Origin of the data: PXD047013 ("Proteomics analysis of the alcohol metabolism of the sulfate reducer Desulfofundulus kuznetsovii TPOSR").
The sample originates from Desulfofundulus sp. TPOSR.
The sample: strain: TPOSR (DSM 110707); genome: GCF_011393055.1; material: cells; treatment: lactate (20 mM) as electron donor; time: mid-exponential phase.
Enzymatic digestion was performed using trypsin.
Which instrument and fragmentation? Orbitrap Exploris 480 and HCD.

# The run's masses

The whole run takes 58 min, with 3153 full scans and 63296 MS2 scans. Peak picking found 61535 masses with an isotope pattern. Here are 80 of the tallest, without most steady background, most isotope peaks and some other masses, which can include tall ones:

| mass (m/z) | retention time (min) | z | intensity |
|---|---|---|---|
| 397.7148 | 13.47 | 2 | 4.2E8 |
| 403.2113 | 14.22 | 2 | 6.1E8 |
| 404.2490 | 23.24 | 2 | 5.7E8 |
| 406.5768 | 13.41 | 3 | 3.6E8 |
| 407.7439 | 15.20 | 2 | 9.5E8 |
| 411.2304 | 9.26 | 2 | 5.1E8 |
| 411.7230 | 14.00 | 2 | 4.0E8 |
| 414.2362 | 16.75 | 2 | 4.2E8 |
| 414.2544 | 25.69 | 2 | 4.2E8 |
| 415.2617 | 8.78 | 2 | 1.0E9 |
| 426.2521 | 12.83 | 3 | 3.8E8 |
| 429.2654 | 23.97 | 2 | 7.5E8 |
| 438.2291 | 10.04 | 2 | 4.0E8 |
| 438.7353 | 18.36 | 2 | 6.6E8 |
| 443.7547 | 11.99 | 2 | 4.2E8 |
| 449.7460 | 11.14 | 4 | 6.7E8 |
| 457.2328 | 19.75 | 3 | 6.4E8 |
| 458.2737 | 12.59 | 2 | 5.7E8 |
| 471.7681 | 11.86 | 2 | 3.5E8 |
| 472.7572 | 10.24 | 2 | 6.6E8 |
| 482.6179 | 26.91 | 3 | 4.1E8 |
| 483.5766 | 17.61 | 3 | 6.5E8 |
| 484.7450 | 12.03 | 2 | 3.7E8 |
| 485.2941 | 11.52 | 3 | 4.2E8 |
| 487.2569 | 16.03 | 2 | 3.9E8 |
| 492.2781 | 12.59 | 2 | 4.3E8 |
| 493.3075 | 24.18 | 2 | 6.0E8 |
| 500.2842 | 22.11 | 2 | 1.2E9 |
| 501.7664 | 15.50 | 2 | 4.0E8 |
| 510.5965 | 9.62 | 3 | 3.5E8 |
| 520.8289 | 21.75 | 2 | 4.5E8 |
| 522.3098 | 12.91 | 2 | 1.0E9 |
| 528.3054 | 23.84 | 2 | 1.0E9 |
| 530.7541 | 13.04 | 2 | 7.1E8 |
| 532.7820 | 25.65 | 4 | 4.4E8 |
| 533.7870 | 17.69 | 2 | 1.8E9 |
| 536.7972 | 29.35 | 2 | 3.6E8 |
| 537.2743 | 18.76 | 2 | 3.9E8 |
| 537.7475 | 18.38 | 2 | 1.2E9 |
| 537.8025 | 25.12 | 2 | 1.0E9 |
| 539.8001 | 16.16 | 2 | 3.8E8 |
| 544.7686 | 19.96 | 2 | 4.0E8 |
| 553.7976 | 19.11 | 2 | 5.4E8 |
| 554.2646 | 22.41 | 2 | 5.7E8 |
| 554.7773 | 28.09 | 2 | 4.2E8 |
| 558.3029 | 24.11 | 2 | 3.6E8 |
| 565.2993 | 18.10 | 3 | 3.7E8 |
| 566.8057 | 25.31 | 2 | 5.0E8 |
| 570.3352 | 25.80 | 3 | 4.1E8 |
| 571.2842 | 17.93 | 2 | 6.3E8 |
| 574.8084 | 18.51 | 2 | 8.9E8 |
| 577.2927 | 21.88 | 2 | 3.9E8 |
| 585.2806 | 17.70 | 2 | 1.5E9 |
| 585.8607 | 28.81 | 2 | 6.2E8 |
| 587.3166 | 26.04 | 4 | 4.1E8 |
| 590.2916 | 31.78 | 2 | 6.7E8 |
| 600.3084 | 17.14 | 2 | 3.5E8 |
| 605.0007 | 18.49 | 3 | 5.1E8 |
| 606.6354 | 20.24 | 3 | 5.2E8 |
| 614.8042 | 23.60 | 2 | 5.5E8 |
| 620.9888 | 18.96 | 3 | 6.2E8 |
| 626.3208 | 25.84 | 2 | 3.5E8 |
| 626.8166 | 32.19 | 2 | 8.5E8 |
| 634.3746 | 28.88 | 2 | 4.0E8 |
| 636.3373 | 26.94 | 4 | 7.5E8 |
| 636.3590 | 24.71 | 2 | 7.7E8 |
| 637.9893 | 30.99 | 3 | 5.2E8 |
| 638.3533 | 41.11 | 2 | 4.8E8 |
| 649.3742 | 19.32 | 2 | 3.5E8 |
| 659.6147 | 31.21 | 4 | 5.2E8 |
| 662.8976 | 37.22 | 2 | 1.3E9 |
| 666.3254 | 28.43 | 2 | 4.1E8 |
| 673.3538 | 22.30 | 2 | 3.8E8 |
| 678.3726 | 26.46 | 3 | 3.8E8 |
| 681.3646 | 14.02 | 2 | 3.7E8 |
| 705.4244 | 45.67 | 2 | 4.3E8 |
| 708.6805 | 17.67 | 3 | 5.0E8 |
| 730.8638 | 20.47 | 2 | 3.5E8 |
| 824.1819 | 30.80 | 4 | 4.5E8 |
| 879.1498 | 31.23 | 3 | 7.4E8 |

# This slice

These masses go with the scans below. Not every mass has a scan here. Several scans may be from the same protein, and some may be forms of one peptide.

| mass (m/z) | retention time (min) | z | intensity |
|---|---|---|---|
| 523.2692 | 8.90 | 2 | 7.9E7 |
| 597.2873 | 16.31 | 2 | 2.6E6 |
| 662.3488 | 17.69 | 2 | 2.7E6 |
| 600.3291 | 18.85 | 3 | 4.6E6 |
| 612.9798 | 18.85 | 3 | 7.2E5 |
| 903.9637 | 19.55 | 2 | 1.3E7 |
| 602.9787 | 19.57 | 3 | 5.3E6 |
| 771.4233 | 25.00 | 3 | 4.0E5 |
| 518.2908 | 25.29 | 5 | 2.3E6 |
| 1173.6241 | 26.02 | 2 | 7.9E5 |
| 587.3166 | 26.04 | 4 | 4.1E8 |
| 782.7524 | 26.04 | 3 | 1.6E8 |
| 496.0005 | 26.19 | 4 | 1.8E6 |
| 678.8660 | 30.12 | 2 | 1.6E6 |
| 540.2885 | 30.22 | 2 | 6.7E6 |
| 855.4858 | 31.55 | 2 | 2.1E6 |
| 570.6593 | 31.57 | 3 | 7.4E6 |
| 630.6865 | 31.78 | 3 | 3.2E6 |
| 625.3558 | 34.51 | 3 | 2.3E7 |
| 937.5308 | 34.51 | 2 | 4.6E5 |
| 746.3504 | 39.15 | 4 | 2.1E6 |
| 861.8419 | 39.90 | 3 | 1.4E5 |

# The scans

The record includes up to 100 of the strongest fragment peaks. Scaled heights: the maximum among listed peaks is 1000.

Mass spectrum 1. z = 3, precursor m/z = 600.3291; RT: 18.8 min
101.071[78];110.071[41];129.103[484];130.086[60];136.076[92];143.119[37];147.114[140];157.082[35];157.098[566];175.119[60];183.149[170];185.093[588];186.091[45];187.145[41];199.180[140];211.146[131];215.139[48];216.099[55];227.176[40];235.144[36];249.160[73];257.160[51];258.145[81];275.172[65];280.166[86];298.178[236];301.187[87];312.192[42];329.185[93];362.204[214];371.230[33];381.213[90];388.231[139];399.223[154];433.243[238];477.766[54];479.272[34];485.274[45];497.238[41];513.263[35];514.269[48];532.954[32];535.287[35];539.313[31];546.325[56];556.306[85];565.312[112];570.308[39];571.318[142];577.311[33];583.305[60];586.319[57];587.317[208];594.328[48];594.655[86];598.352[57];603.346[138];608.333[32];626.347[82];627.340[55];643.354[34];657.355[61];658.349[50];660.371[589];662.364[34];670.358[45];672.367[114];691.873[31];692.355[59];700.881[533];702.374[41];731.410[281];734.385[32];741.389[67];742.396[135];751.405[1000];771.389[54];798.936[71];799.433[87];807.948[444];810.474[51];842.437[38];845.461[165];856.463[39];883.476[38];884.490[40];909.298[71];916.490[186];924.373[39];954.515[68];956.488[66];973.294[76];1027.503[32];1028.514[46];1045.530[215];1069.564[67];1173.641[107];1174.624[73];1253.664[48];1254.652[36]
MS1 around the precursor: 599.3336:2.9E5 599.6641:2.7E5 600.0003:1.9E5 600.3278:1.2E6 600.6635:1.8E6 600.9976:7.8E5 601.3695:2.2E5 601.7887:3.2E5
Peak identities: y16²⁺ 751.405 | y7 660.371 | b2 185.093 | a2 157.098 | y15²⁺ 700.881 | y1-H2O 129.103 | y17²⁺ 807.948 | y8 731.410 | y4 433.243 | b3 298.178 | y11 1045.530 | y3 362.204 | y12²⁺ 587.317 | y10 916.490 | internal-PL-CO 183.149 | y9 845.461 | b4 399.223 | y18³⁺ 571.318 | y1 147.114 | y6 603.346 | y16-H2O²⁺ 742.396 | internal-PL 211.146 | y14²⁺ 672.367 | y12 1173.641 | internal-KEA 329.185 | b4-H2O 381.213 | y17-NH3²⁺ 799.433 | b3-H2O 280.166 | precursor-NH3³⁺ 594.655 | b7 626.347 | y2-NH3 258.145 | Q immonium 101.071 | y17-H2O²⁺ 798.936 | b10 954.515 | y2 275.172 | y1-NH3 130.086 | y15-NH3²⁺ 692.355 | y6-NH3 586.319 | y5 546.325 | internal-SQ 216.099 | b14²⁺ 627.340 | b10²⁺ 477.766 | y2-H2O 257.160 | y11-H2O²⁺ 514.269 | internal-LT 215.139 | b14 1253.664 | precursor-H2O³⁺ 594.328 | y11-NH3 1028.514 | a6 485.274 | internal-PLT 312.192 | internal-LT-CO 187.145 | y18²⁺ 856.463 | b12²⁺ 570.308 | b9 883.476 | b6 513.263 | a4 371.230 | b7-H2O 608.333 | y11-H2O 1027.503 | y15-H2O²⁺ 691.873
Match: SPLTGGIKEANAGGIASQK
P(correct): 0.99
Source protein: Aldehyde:ferredoxin oxidoreductase (SAMN02745219_01163, A0A1M6EA57, Desulfofundulus thermosubterraneus)

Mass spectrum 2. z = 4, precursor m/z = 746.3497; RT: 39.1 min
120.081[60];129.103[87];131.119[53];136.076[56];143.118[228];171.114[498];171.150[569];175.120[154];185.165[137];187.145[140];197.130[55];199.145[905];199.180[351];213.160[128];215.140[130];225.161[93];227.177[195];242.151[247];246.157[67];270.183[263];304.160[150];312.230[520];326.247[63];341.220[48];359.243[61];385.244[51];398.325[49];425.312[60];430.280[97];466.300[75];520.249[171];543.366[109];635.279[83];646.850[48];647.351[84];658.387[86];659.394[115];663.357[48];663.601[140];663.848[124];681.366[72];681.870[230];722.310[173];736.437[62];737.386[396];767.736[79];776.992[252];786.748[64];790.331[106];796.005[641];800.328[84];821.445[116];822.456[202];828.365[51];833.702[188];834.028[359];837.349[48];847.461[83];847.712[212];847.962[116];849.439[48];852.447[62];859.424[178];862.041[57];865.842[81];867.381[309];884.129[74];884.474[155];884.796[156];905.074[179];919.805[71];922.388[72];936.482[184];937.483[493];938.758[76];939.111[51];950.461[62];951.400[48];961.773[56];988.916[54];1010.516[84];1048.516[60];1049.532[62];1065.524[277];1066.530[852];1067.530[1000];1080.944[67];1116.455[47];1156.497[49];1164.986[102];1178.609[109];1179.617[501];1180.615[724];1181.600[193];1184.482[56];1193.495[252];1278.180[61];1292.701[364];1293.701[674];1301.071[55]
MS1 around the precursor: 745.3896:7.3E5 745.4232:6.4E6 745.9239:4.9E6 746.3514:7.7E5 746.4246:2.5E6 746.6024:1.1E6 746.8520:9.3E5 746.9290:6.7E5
Peak identities: no ion series assigned
Match: none found

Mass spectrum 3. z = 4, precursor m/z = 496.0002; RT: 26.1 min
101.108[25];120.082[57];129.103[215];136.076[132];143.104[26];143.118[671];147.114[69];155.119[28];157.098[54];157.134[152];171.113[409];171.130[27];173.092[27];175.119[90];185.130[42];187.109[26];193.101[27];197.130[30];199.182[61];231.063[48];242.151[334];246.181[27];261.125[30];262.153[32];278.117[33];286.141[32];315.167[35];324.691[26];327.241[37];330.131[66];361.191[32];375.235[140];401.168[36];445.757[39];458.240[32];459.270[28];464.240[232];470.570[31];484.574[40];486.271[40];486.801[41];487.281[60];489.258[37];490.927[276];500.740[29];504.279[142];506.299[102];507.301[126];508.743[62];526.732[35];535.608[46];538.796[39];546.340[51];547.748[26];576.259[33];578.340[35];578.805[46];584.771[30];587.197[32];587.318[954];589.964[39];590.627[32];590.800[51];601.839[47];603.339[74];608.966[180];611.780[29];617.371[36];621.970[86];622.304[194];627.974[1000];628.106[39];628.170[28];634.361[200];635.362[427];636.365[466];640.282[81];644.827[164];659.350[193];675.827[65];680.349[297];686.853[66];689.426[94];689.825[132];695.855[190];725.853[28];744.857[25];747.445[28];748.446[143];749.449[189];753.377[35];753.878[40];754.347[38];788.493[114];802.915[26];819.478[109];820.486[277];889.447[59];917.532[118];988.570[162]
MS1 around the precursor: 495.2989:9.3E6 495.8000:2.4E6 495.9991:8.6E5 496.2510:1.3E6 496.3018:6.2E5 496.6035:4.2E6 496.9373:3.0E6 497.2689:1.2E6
Peak identities: y17³⁺ 627.974 | y12³⁺ 464.240 | a2 129.103 | y12²⁺ 695.855 | y16³⁺ 608.966 | y4 504.279 | y3 375.235 | b13²⁺ 689.825 | Y immonium 136.076 | y1 175.119 | y5 603.339 | y12-H2O²⁺ 686.853 | b2 157.098 | y14³⁺ 535.608 | y13²⁺ 13C 753.878 | y4-H2O 486.271 | y15³⁺ 589.964 | y13²⁺ 753.377 | y9²⁺ 526.732 | internal-GGY 278.117 | b5-H2O 458.240 | y2 262.153 | y14²⁺ 802.915 | y13-NH3²⁺ 744.857 | K immonium 101.108
Match: VGGYVDPLKPEGQVELSR + a calcium ion in place of two protons (+37.947 Da) (site open)
P(correct): 0.90
Source protein: a variant or close relative of Aldehyde:ferredoxin oxidoreductase (SAMN02745219_01163, A0A1M6EA57, Desulfofundulus thermosubterraneus)

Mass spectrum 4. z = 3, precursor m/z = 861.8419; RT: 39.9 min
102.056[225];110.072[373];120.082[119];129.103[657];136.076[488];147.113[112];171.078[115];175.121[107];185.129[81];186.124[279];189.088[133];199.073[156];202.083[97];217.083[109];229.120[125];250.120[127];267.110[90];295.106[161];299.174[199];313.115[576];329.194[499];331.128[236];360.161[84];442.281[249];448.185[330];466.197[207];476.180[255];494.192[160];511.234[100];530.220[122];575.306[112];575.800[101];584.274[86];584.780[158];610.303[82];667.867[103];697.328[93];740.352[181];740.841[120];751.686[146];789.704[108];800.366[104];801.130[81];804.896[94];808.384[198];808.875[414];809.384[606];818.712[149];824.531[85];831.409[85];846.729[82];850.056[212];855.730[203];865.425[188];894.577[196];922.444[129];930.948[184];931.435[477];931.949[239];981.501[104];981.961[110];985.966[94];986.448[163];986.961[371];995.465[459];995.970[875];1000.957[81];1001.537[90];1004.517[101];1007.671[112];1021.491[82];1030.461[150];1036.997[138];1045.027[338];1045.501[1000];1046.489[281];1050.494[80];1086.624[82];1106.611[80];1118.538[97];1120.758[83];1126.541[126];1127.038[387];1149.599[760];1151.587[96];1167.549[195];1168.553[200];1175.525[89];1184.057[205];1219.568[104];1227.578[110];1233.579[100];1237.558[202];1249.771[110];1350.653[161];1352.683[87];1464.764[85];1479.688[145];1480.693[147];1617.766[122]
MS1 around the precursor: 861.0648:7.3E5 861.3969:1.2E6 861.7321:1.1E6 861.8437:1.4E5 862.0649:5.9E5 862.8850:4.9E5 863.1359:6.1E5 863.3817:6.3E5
Peak identities: y10 1149.599 | y1-H2O 129.103 | Y immonium 136.076 | E immonium 102.056 | b3 299.174 | b9 894.577 | b10 1007.671 | y10²⁺ 575.306 | y1 147.113 | b12 1249.771 | y8 981.501 | y12²⁺ 667.867 | b11 1120.758 | y20²⁺ 1086.624 | b2 185.129
Match: LANLGIKAIILEGKPAGSDWYLLK
P(correct): 0.90
Source protein: Aldehyde:ferredoxin oxidoreductase (SAMN02745219_01163, A0A1M6EA57, Desulfofundulus thermosubterraneus)

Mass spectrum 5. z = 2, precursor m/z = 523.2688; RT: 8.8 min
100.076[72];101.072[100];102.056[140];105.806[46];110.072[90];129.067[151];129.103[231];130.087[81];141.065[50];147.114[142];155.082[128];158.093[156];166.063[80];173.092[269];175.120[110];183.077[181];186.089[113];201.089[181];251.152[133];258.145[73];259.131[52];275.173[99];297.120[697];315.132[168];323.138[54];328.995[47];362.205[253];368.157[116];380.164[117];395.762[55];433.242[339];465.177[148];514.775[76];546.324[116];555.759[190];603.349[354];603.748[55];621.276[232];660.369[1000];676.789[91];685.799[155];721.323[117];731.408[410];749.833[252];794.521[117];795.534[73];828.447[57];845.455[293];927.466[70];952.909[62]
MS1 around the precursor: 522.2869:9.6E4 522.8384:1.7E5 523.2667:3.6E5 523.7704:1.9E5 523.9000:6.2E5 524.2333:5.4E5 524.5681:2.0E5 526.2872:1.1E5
Against scan 1, the neutral mass is about 753.44 Da lighter. The peaks in common include scan 1's y2, y3, y4, y5, y6, y7, y8 and y9.
Peak identities: y7 660.369 | b3-H2O 297.120 | y8 731.408 | y6 603.349 | y4 433.242 | y9 845.455 | a2 173.092 | y3 362.205 | y1-H2O 129.103 | b2 201.089 | b2-H2O 183.077 | b3 315.132 | internal-AN-CO 158.093 | internal-AG 129.067 | y1 147.114 | a1 102.056 | y5 546.324 | b4-H2O 368.157 | internal-AN 186.089 | Q immonium 101.072 | y2 275.173 | y1-NH3 130.087 | y2-NH3 258.145
Match: EANAGGIASQK
P(correct): 0.99
Source protein: Aldehyde:ferredoxin oxidoreductase (SAMN02745219_01163, A0A1M6EA57, Desulfofundulus thermosubterraneus)

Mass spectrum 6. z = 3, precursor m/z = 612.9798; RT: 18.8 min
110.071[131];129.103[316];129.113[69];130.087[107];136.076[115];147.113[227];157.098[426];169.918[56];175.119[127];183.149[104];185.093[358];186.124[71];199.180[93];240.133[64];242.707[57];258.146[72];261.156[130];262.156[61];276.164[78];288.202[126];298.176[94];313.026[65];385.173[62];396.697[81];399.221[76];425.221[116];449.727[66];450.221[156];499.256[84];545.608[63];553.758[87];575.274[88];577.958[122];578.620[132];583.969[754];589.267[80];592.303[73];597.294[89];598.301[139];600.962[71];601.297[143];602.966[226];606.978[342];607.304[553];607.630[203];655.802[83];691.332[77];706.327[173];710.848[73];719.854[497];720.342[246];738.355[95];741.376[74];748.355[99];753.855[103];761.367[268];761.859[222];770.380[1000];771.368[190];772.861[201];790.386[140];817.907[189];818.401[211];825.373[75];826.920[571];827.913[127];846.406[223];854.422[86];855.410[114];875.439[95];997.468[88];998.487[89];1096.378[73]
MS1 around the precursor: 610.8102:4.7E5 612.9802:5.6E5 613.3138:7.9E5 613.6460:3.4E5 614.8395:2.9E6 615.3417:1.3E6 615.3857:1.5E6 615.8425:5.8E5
Peak identities: y16²⁺ 770.380 | y17²⁺ 826.920 | precursor-NH3³⁺ 607.304 | y15²⁺ 719.854 | a2 157.098 | b2 185.093 | precursor-H2O³⁺ 606.978 | y1-H2O 129.103 | y16-H2O²⁺ 761.367 | y1 147.113 | y16-NH3²⁺ 761.859 | y17-NH3²⁺ 818.401 | b17-H2O²⁺ 772.861 | y17-H2O²⁺ 817.907 | y1-NH3 130.087 | b16²⁺ 738.355 | y18²⁺ 875.439 | b3 298.176 | y12-H2O²⁺ 597.294 | b11²⁺ 553.758 | y14²⁺ 691.332 | b4 399.221 | y15-H2O²⁺ 710.848 | y2-NH3 258.146
Match: SPLTGGIKEANAGGIASQK + a calcium ion in place of two protons (+37.947 Da) (site open)
P(correct): 0.40
Other contenders: none of these 0.60
Source protein: Aldehyde:ferredoxin oxidoreductase (SAMN02745219_01163, A0A1M6EA57, Desulfofundulus thermosubterraneus), if the peptide is right

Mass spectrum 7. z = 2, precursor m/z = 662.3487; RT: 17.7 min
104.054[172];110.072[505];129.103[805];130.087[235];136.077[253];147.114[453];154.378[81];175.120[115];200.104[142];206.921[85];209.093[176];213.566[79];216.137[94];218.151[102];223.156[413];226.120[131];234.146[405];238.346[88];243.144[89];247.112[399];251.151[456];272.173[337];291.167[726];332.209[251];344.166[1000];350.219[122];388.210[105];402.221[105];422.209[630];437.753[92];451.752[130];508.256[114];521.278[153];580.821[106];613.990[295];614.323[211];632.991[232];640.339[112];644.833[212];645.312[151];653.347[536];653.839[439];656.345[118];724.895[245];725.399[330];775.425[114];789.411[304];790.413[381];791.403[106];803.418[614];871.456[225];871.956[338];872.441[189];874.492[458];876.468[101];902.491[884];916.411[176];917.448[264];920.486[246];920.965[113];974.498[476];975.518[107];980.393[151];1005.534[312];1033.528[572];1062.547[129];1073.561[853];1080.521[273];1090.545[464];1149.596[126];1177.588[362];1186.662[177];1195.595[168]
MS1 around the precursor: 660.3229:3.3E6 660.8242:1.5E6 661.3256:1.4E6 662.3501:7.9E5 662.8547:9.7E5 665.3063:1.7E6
Peak identities: b10 902.491 | y1-H2O 129.103 | y3 291.167 | y4 422.209 | b9 803.418 | b11 1033.528 | precursor-H2O²⁺ 653.347 | b12 1090.545 | a10 874.492 | y1 147.114 | precursor-NH3²⁺ 653.839 | y2 234.146 | b13 1177.588 | a11 1005.534 | Y immonium 136.077 | y1-NH3 130.087 | M immonium 104.054 | y5 521.278 | b10²⁺ 451.752 | a13 1149.596 | b11-H2O²⁺ 508.256 | a9 775.425 | y13²⁺ 580.821 | y10 876.468 | y2-H2O 216.137
Match: YAGRGGLGAVMGSK
P(correct): 0.99
Source protein: Aldehyde:ferredoxin oxidoreductase (SAMN02745219_01163, A0A1M6EA57, Desulfofundulus thermosubterraneus)

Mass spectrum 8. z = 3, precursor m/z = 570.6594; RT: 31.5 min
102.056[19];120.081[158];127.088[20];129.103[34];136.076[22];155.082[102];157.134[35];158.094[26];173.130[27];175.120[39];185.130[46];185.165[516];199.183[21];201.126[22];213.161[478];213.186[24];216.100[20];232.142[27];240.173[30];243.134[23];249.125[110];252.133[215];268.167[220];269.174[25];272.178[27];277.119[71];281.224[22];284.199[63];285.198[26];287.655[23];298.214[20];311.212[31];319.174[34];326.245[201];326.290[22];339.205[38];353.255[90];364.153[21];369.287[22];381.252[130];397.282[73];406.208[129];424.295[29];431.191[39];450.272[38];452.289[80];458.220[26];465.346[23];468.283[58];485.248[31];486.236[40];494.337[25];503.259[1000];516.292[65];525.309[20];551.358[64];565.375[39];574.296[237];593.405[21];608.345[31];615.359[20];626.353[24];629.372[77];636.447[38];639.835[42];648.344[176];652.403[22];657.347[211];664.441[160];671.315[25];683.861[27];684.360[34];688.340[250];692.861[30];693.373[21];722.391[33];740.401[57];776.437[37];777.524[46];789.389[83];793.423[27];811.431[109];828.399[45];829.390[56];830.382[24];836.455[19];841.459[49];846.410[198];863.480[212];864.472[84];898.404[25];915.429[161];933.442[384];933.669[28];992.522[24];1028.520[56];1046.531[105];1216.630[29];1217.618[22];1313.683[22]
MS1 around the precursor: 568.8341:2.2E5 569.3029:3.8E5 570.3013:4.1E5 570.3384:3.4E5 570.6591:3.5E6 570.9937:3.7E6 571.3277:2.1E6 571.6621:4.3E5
Peak identities: y5 503.259 | a2 185.165 | b2 213.161 | y10 933.442 | y7 688.340 | y6 574.296 | internal-PGL 268.167 | y5²⁺ 252.133 | y14²⁺ 657.347 | b3 326.245 | y9 846.410 | y14-H2O²⁺ 648.344 | y10-H2O 915.429 | b7 664.441 | internal-VIAP 381.252 | y4 406.208 | y11 1046.531 | internal-PG 155.082 | y8 789.389 | b4 397.282 | b6 551.358 | internal-VIA 284.199 | internal-PGLLS 468.283 | y16-H2O²⁺ 740.401 | y9-NH3 829.390 | y11-H2O 1028.520 | internal-IA 185.130 | b8 777.524 | y9-H2O 828.399 | y5-NH3 486.236 | y1 175.120 | a7 636.447 | internal-IAPG 339.205 | internal-IA-CO 157.134 | y3 319.174 | y15-H2O²⁺ 13C 684.360 | y5-H2O 485.248 | y15²⁺ 692.861 | y13 1216.630 | y15-H2O²⁺ 683.861 | y2 232.142 | internal-LS-CO 173.130 | y1-NH3 158.094 | y10-H2O²⁺ 458.220 | b5 494.337 | y7-NH3 671.315 | y6²⁺ 287.655 | a4 369.287 | y14 1313.683 | internal-LS 201.126 | internal-TN 216.100 | internal-PG-CO 127.088
Match: LVIAPGLLSGTNAPSSGR
P(correct): 0.99
Source protein: Aldehyde:ferredoxin oxidoreductase (SAMN02745219_01163, A0A1M6EA57, Desulfofundulus thermosubterraneus)

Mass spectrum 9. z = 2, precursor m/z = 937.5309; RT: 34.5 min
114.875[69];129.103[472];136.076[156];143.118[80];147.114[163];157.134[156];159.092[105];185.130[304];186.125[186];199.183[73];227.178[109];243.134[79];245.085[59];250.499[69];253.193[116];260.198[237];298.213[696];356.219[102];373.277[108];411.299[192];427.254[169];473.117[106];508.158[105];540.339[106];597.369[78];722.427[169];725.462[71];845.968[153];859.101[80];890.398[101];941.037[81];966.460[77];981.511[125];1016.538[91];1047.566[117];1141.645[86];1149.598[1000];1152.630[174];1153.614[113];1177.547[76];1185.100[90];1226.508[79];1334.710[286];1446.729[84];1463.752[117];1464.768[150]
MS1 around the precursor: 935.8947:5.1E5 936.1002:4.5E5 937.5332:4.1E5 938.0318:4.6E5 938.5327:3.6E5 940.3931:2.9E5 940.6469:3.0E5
Against scan 4, the neutral mass is about 709.46 Da lighter. Recurring here: scan 4's y1, y8 and y10. Moved by the same mass: that scan's b10 to 298.213 (b3 here), b11 to 411.299 (b4 here).
Peak identities: y10 1149.598 | b3 298.213 | y1-H2O 129.103 | b2 185.130 | y12 1334.710 | y2 260.198 | b4 411.299 | internal-GK 186.125 | b12 1152.630 | y5 722.427 | y1 147.114 | Y immonium 136.076 | a2 157.134 | y8 981.511 | y13 1463.752 | internal-II 227.178 | y3 373.277 | b5 540.339 | W immonium 159.092 | internal-ILE 356.219 | y13-NH3 1446.729 | internal-LE 243.134 | b6 597.369 | internal-II-CO 199.183 | b7 725.462
Match: AIILEGKPAGSDWYLLK
P(correct): 0.99
Source protein: Aldehyde:ferredoxin oxidoreductase (SAMN02745219_01163, A0A1M6EA57, Desulfofundulus thermosubterraneus)

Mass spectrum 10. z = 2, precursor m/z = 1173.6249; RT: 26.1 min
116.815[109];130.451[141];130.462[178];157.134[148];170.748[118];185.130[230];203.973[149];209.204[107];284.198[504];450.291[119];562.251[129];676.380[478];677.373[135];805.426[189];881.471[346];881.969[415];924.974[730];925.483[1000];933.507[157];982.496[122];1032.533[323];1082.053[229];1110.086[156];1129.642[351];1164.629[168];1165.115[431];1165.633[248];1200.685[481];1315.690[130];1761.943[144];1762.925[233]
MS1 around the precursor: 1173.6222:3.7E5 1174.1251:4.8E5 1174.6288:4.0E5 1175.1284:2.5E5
Peak identities: y16²⁺ 13C 925.483 | y16²⁺ 924.974 | b3 284.198 | y10 1200.685 | y5 676.380 | precursor-NH3²⁺ 1165.115 | y15²⁺ 13C 881.969 | y9 1129.642 | y15²⁺ 881.471 | b2 185.130 | y6 805.426 | precursor-H2O²⁺ 1164.629 | y7 933.507 | a2 157.134 | y15 1761.943 | y11 1315.690 | internal-PTTFD 562.251 | y17²⁺ 982.496 | y3 450.291
Match: AIVVDSPTTFDAPVKEPERFK
P(correct): 0.99
Source protein: Aldehyde:ferredoxin oxidoreductase (SAMN02745219_01163, A0A1M6EA57, Desulfofundulus thermosubterraneus)

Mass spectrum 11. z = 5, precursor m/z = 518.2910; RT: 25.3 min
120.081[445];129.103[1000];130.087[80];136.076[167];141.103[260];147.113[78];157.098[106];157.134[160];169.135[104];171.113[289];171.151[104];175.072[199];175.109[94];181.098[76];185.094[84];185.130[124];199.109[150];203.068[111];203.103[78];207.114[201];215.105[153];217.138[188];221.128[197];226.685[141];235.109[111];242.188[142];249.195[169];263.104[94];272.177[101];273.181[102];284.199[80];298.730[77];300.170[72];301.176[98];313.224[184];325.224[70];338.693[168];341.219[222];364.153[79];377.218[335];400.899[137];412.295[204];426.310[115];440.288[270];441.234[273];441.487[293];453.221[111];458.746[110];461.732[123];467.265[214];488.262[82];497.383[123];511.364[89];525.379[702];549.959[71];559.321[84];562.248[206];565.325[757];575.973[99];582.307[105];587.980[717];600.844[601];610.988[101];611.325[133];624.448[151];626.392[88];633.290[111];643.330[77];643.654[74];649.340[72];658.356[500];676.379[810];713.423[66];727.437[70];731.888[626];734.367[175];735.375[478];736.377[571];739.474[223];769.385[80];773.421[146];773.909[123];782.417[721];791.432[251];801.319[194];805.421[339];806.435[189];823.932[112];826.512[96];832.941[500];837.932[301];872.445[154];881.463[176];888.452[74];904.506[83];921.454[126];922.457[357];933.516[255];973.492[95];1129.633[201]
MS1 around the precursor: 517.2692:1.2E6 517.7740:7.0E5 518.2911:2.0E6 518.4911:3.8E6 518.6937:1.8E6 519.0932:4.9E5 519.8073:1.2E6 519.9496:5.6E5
Compared with scan 10, this peptide measures about 241.18 Da heavier. The peaks in common include scan 10's y5, y6, y7, y9 and y15²⁺. Moved by the same mass: scan 10's b2 to 426.310 (b4 here), b3 to 525.379 (b5 here).
Peak identities: y1-H2O 129.103 | y5 676.379 | y9²⁺ 565.325 | y13²⁺ 782.417 | y15³⁺ 587.980 | b5 525.379 | y12²⁺ 731.888 | y10²⁺ 600.844 | y11²⁺ 658.356 | y14²⁺ 832.941 | F immonium 120.081 | y6 805.421 | y9³⁺ 377.218 | internal-PT-CO 171.113 | y7 933.516 | b7 739.474 | y7²⁺ 467.265 | internal-KAIV 412.295 | y9 1129.633 | internal-DS-CO 175.072 | b3 313.224 | y15²⁺ 881.463 | y5²⁺ 338.693 | internal-AI-CO 157.134 | y15-H2O²⁺ 872.445 | internal-VD 215.105 | b6 624.448 | internal-PT 199.109 | y13-H2O²⁺ 773.421 | b2 242.188 | y10³⁺ 400.899 | internal-AI 185.130 | a5 497.383 | y13-NH3²⁺ 773.909 | b4 426.310 | y14-H2O²⁺ 823.932 | internal-FD-CO 235.109 | internal-DS 203.068 | internal-PTTFDA 633.290 | y7-NH3²⁺ 458.746 | internal-SP-CO 157.098 | b8 826.512 | y17-H2O²⁺ 973.492 | internal-FD 263.104 | internal-TT-CO 175.109 | internal-SP 185.094 | y12³⁺ 488.262 | y1-NH3 130.087 | internal-AIV 284.199 | internal-TFD 364.153 | internal-TT 203.103 | y1 147.113 | internal-PT-H2O 181.098 | y11-H2O²⁺ 649.340 | internal-PVK 325.224
Match: IKAIVVDSPTTFDAPVKEPERFK
P(correct): 0.99
Source protein: Aldehyde:ferredoxin oxidoreductase (SAMN02745219_01163, A0A1M6EA57, Desulfofundulus thermosubterraneus)

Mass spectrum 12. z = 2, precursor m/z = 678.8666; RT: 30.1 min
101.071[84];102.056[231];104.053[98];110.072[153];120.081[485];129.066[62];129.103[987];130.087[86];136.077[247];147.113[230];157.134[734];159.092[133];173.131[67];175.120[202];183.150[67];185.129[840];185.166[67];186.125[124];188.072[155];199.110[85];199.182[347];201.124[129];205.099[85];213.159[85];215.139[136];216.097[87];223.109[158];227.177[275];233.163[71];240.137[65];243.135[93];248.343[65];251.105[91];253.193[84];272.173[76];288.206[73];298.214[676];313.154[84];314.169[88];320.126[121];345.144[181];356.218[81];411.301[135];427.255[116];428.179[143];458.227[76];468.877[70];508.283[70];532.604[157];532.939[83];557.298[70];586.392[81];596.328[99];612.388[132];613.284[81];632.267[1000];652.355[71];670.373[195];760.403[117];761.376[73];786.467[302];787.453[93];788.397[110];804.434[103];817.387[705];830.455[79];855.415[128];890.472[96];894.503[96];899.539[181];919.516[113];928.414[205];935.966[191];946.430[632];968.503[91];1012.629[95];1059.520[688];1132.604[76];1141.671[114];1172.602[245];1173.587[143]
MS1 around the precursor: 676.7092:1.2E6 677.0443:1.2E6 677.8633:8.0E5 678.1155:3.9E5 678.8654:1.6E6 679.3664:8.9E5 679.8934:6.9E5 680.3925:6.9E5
Compared with scan 9, the neutral mass is about 517.33 Da lighter. Shared peaks include scan 9's b2, b3 and b4. Shifted by that mass: scan 9's y5 to 205.099 (y1 here), y10 to 632.267 (y6 here), y12 to 817.387 (y8 here), y13 to 946.430 (y9 here).
Peak identities: y6 632.267 | b2 185.129 | a2 157.134 | y8 817.387 | y10 1059.520 | b3 298.214 | y9 946.430 | y11 1172.602 | E immonium 102.056 | y9-H2O 928.414 | internal-PAGSD 428.179 | b4 411.301 | W immonium 159.092 | y2 320.126 | internal-AGS 216.097 | y1 205.099 | internal-PAGS 313.154 | internal-ILE 356.218
Match: AIILEGKPAGSDW
P(correct): 0.99
Source protein: Aldehyde:ferredoxin oxidoreductase (SAMN02745219_01163, A0A1M6EA57, Desulfofundulus thermosubterraneus)

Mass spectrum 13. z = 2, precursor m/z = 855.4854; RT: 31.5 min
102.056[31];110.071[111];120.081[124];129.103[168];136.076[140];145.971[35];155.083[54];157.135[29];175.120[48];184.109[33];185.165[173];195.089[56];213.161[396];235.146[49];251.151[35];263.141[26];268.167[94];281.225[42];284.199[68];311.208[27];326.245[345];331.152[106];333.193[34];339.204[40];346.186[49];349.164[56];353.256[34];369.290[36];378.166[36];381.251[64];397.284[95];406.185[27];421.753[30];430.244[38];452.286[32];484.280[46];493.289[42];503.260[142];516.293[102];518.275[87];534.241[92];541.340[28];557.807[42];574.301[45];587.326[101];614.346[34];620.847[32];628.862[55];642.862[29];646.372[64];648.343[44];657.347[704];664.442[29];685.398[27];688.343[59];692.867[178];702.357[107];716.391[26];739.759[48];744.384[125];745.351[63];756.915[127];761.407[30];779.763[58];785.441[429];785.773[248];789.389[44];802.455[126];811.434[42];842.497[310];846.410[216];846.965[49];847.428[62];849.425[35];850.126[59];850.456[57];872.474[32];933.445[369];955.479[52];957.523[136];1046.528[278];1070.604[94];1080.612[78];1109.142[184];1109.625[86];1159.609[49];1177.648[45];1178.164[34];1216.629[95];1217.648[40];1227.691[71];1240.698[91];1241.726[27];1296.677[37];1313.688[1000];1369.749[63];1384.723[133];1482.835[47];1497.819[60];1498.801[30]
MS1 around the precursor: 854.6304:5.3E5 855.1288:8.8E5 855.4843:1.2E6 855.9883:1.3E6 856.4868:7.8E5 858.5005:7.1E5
The same neutral mass as scan 8, at another charge and at about the same time. Shared peaks include that scan's y8, y9, y10, y11, y13, y14, y14²⁺ and y15²⁺.
Peak identities: y14 1313.688 | y14²⁺ 657.347 | b2 213.161 | y10 933.445 | b3 326.245 | y11 1046.528 | y9 846.410 | y15²⁺ 692.867 | a2 185.165 | y5 503.260 | y15 1384.723 | b4 397.284 | y13 1216.629 | internal-PGL 268.167 | internal-VIA 284.199 | internal-VIAP 381.251 | y16 1497.819 | y7 688.343 | internal-PG 155.083 | y12 1159.609 | precursor-NH3²⁺ 846.965 | y1 175.120 | y6 574.301 | y8 789.389 | y14-H2O²⁺ 648.343 | internal-IAPG 339.204 | a4 369.290 | b7 664.442
Match: LVIAPGLLSGTNAPSSGR
P(correct): 0.99
Source protein: Aldehyde:ferredoxin oxidoreductase (SAMN02745219_01163, A0A1M6EA57, Desulfofundulus thermosubterraneus)

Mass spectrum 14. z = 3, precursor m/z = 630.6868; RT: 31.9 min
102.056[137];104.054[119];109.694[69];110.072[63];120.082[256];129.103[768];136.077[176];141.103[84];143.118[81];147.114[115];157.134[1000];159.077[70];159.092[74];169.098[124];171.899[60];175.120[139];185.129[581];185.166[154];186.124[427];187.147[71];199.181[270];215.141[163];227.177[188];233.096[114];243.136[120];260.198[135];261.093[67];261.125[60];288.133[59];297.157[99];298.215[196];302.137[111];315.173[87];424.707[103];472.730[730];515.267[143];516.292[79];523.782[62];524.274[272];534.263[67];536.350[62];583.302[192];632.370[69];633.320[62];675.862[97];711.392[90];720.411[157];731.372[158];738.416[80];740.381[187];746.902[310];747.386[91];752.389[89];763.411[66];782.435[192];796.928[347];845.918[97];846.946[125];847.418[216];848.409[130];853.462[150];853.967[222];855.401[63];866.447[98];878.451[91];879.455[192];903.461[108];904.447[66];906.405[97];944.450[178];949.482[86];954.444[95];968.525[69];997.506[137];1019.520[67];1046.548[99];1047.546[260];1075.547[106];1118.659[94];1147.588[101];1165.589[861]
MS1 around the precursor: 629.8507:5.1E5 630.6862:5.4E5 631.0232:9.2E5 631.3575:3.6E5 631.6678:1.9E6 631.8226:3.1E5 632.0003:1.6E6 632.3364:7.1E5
Relative to scan 9, the neutral mass is about 15.99 Da heavier. Shared peaks include scan 9's b2, b3, y1 and y2. Shifted by that mass: that scan's y5 to 738.416, y8 to 997.506, y10 to 1165.589.
Peak identities: a2 157.134 | y10 1165.589 | y1-H2O 129.103 | b2 185.129 | y14²⁺ 796.928 | b3 298.215 | y10²⁺ 583.302 | y13²⁺ 740.381 | Y immonium 136.077 | y13-H2O²⁺ 731.372 | y6 853.462 | y8 997.506 | E immonium 102.056 | y2 260.198 | y1 147.114 | y10-H2O 1147.588 | y12²⁺ 675.862 | y5 738.416 | W immonium 159.092 | y3²⁺ 187.147 | y4 536.350
Match: AIILEGKPAGSDW[Oxidation]YLLK
P(correct): 0.90
Source protein: Aldehyde:ferredoxin oxidoreductase (SAMN02745219_01163, A0A1M6EA57, Desulfofundulus thermosubterraneus)

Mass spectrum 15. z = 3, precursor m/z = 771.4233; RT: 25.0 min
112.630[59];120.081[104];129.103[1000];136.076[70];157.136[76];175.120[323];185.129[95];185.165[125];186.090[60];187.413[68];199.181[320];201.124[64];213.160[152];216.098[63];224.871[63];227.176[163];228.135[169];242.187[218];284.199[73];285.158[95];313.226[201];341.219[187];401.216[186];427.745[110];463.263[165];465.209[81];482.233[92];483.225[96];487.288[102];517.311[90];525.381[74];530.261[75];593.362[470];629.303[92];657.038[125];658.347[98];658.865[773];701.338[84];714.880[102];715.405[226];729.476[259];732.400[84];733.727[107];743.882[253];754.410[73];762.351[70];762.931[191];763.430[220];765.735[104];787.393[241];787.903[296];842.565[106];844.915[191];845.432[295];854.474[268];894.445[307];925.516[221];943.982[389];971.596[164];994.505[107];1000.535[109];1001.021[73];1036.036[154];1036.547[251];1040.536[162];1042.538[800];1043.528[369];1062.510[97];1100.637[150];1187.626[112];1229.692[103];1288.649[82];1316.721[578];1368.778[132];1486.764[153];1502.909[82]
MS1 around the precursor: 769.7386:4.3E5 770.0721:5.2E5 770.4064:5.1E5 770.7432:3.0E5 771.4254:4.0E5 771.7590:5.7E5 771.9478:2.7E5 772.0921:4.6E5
Against scan 11, the neutral mass is about 275.17 Da lighter. Recurring here: that scan's b2, b3 and b5. Shifted by that mass, divided by the ion's charge: that scan's y5 to 401.216 (y3 here), y6 to 530.261 (y4 here), y7 to 658.347 (y5 here), y9 to 854.474 (y7 here), y9²⁺ to 427.745 (y7²⁺ here).
Peak identities: y17²⁺ 943.982 | y1 175.120 | y16²⁺ 894.445 | y7 854.474 | y13²⁺ 743.882 | y14²⁺ 787.393 | y8 925.516 | b2 242.187 | b3 313.226 | y15²⁺ 844.915 | y3 401.216 | y8²⁺ 463.263 | y9 1040.536 | y19²⁺ 1036.036 | y13 1486.764 | y10 1187.626 | y7²⁺ 427.745 | y18²⁺ 1000.535 | y20³⁺ 733.727 | precursor-NH3³⁺ 765.735 | F immonium 120.081 | y5 658.347 | y11 1288.649 | y4 530.261 | b5 525.381 | internal-AIV 284.199
Match: IKAIVVDSPTTFDAPVKEPER
P(correct): 0.99
Source protein: Aldehyde:ferredoxin oxidoreductase (SAMN02745219_01163, A0A1M6EA57, Desulfofundulus thermosubterraneus)

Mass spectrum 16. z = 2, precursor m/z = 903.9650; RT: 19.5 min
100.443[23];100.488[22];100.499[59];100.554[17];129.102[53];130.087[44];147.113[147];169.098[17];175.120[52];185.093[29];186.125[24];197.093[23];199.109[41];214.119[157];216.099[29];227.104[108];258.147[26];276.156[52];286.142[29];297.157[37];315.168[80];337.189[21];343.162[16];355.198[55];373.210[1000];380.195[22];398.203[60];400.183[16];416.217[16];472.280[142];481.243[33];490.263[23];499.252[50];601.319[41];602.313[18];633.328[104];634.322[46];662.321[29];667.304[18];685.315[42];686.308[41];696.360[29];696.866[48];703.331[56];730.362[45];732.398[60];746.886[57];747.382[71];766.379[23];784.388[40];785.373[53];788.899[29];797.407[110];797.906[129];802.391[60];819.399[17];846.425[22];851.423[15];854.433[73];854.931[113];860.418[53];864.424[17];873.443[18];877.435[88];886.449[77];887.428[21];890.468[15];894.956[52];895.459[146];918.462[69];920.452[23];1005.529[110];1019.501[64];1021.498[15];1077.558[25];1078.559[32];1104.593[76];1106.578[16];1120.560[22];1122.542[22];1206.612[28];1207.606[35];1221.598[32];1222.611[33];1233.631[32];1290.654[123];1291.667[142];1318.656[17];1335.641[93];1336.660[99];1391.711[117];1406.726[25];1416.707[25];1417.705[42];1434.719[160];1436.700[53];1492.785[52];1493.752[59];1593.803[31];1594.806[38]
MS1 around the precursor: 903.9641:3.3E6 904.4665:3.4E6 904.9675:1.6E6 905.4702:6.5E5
Peak identities: y3 373.210 | b13 1434.719 | b2 214.119 | y1 147.113 | precursor-NH3²⁺ 895.459 | y11 13C 1291.667 | y4 472.280 | y14²⁺ 13C 797.906 | y11 1290.654 | y12 1391.711 | y15²⁺ 13C 854.931 | y8 1005.529 | y14²⁺ 797.407 | internal-PE 227.104 | b12 1335.641 | y7 877.435 | b3 315.168 | y9 1104.593 | y15²⁺ 854.433 | y13²⁺ 13C 747.382 | b4-H2O 398.203 | b8 802.391 | y13²⁺ 746.886 | b7 703.331 | y3-H2O 355.198 | y1-H2O 129.102 | y7-NH3 860.418 | b8-NH3 785.373 | precursor-H2O²⁺ 894.956 | y2 276.156 | b5-H2O 499.252 | y12²⁺ 13C 696.866 | y6 730.362 | y1-NH3 130.087 | b7-H2O 685.315 | b13-NH3 1417.705 | internal-PE-CO 199.109 | y5 601.319 | b7-NH3 686.308 | b8-H2O 784.388 | y14 13C 1594.806 | b3-H2O 297.157 | b11 13C 1207.606 | b10 13C 1078.559 | y10 1233.631 | y14 1593.803 | y12²⁺ 696.360 | y14-NH3²⁺ 788.899 | internal-NT 216.099 | internal-GEV 286.142 | b11 1206.612 | y2-H2O 258.147 | b13-H2O 1416.707 | b10 1077.558 | a13 1406.726 | a2 186.125 | b2-NH3 197.093 | b14²⁺ 766.379 | b4 416.217
Match: VNTTTGEVKFEEVPEK
P(correct): 0.99
Source protein: Aldehyde:ferredoxin oxidoreductase (SAMN02745219_01163, A0A1M6EA57, Desulfofundulus thermosubterraneus)

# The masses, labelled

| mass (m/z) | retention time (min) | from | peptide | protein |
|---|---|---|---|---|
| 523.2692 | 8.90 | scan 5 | EANAGGIASQK | Aldehyde:ferredoxin oxidoreductase (A0A1M6EA57) |
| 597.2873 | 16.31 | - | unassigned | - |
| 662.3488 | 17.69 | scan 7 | YAGRGGLGAVMGSK | Aldehyde:ferredoxin oxidoreductase (A0A1M6EA57) |
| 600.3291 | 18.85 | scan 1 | SPLTGGIKEANAGGIASQK | Aldehyde:ferredoxin oxidoreductase (A0A1M6EA57) |
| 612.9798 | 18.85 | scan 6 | SPLTGGIKEANAGGIASQK + a calcium ion in place of two protons (+37.947 Da) (site open) (only a guess) | Aldehyde:ferredoxin oxidoreductase (A0A1M6EA57), if the peptide is right |
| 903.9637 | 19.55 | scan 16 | VNTTTGEVKFEEVPEK | Aldehyde:ferredoxin oxidoreductase (A0A1M6EA57) |
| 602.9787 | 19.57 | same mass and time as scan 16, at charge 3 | VNTTTGEVKFEEVPEK | Aldehyde:ferredoxin oxidoreductase (A0A1M6EA57) |
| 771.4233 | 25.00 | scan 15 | IKAIVVDSPTTFDAPVKEPER | Aldehyde:ferredoxin oxidoreductase (A0A1M6EA57) |
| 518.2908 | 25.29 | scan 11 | IKAIVVDSPTTFDAPVKEPERFK | Aldehyde:ferredoxin oxidoreductase (A0A1M6EA57) |
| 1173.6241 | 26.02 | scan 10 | AIVVDSPTTFDAPVKEPERFK | Aldehyde:ferredoxin oxidoreductase (A0A1M6EA57) |
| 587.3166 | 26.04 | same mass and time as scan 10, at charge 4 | AIVVDSPTTFDAPVKEPERFK | Aldehyde:ferredoxin oxidoreductase (A0A1M6EA57) |
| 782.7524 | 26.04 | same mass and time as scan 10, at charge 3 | AIVVDSPTTFDAPVKEPERFK | Aldehyde:ferredoxin oxidoreductase (A0A1M6EA57) |
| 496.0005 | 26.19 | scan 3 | VGGYVDPLKPEGQVELSR with a calcium ion in place of two protons (+37.947 Da); the site is not settled | a variant or close relative of Aldehyde:ferredoxin oxidoreductase (A0A1M6EA57) |
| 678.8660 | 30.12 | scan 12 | AIILEGKPAGSDW | Aldehyde:ferredoxin oxidoreductase (A0A1M6EA57) |
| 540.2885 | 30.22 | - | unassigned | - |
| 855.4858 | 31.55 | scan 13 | LVIAPGLLSGTNAPSSGR | Aldehyde:ferredoxin oxidoreductase (A0A1M6EA57) |
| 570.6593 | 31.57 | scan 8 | LVIAPGLLSGTNAPSSGR | Aldehyde:ferredoxin oxidoreductase (A0A1M6EA57) |
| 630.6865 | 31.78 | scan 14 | AIILEGKPAGSDW[Oxidation]YLLK | Aldehyde:ferredoxin oxidoreductase (A0A1M6EA57) |
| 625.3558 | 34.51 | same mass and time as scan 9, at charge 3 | AIILEGKPAGSDWYLLK | Aldehyde:ferredoxin oxidoreductase (A0A1M6EA57) |
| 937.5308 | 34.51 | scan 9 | AIILEGKPAGSDWYLLK | Aldehyde:ferredoxin oxidoreductase (A0A1M6EA57) |
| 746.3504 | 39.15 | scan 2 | unassigned | - |
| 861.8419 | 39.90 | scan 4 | LANLGIKAIILEGKPAGSDWYLLK | Aldehyde:ferredoxin oxidoreductase (A0A1M6EA57) |

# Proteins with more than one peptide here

- Scans 1, 3, 4, 5, 7, 8, 9, 10, 11, 12, 13, 14, 15 and 16: 12 peptides of Aldehyde:ferredoxin oxidoreductase (SAMN02745219_01163, A0A1M6EA57, Desulfofundulus thermosubterraneus) or of its close relatives. Scan 6 may belong here too.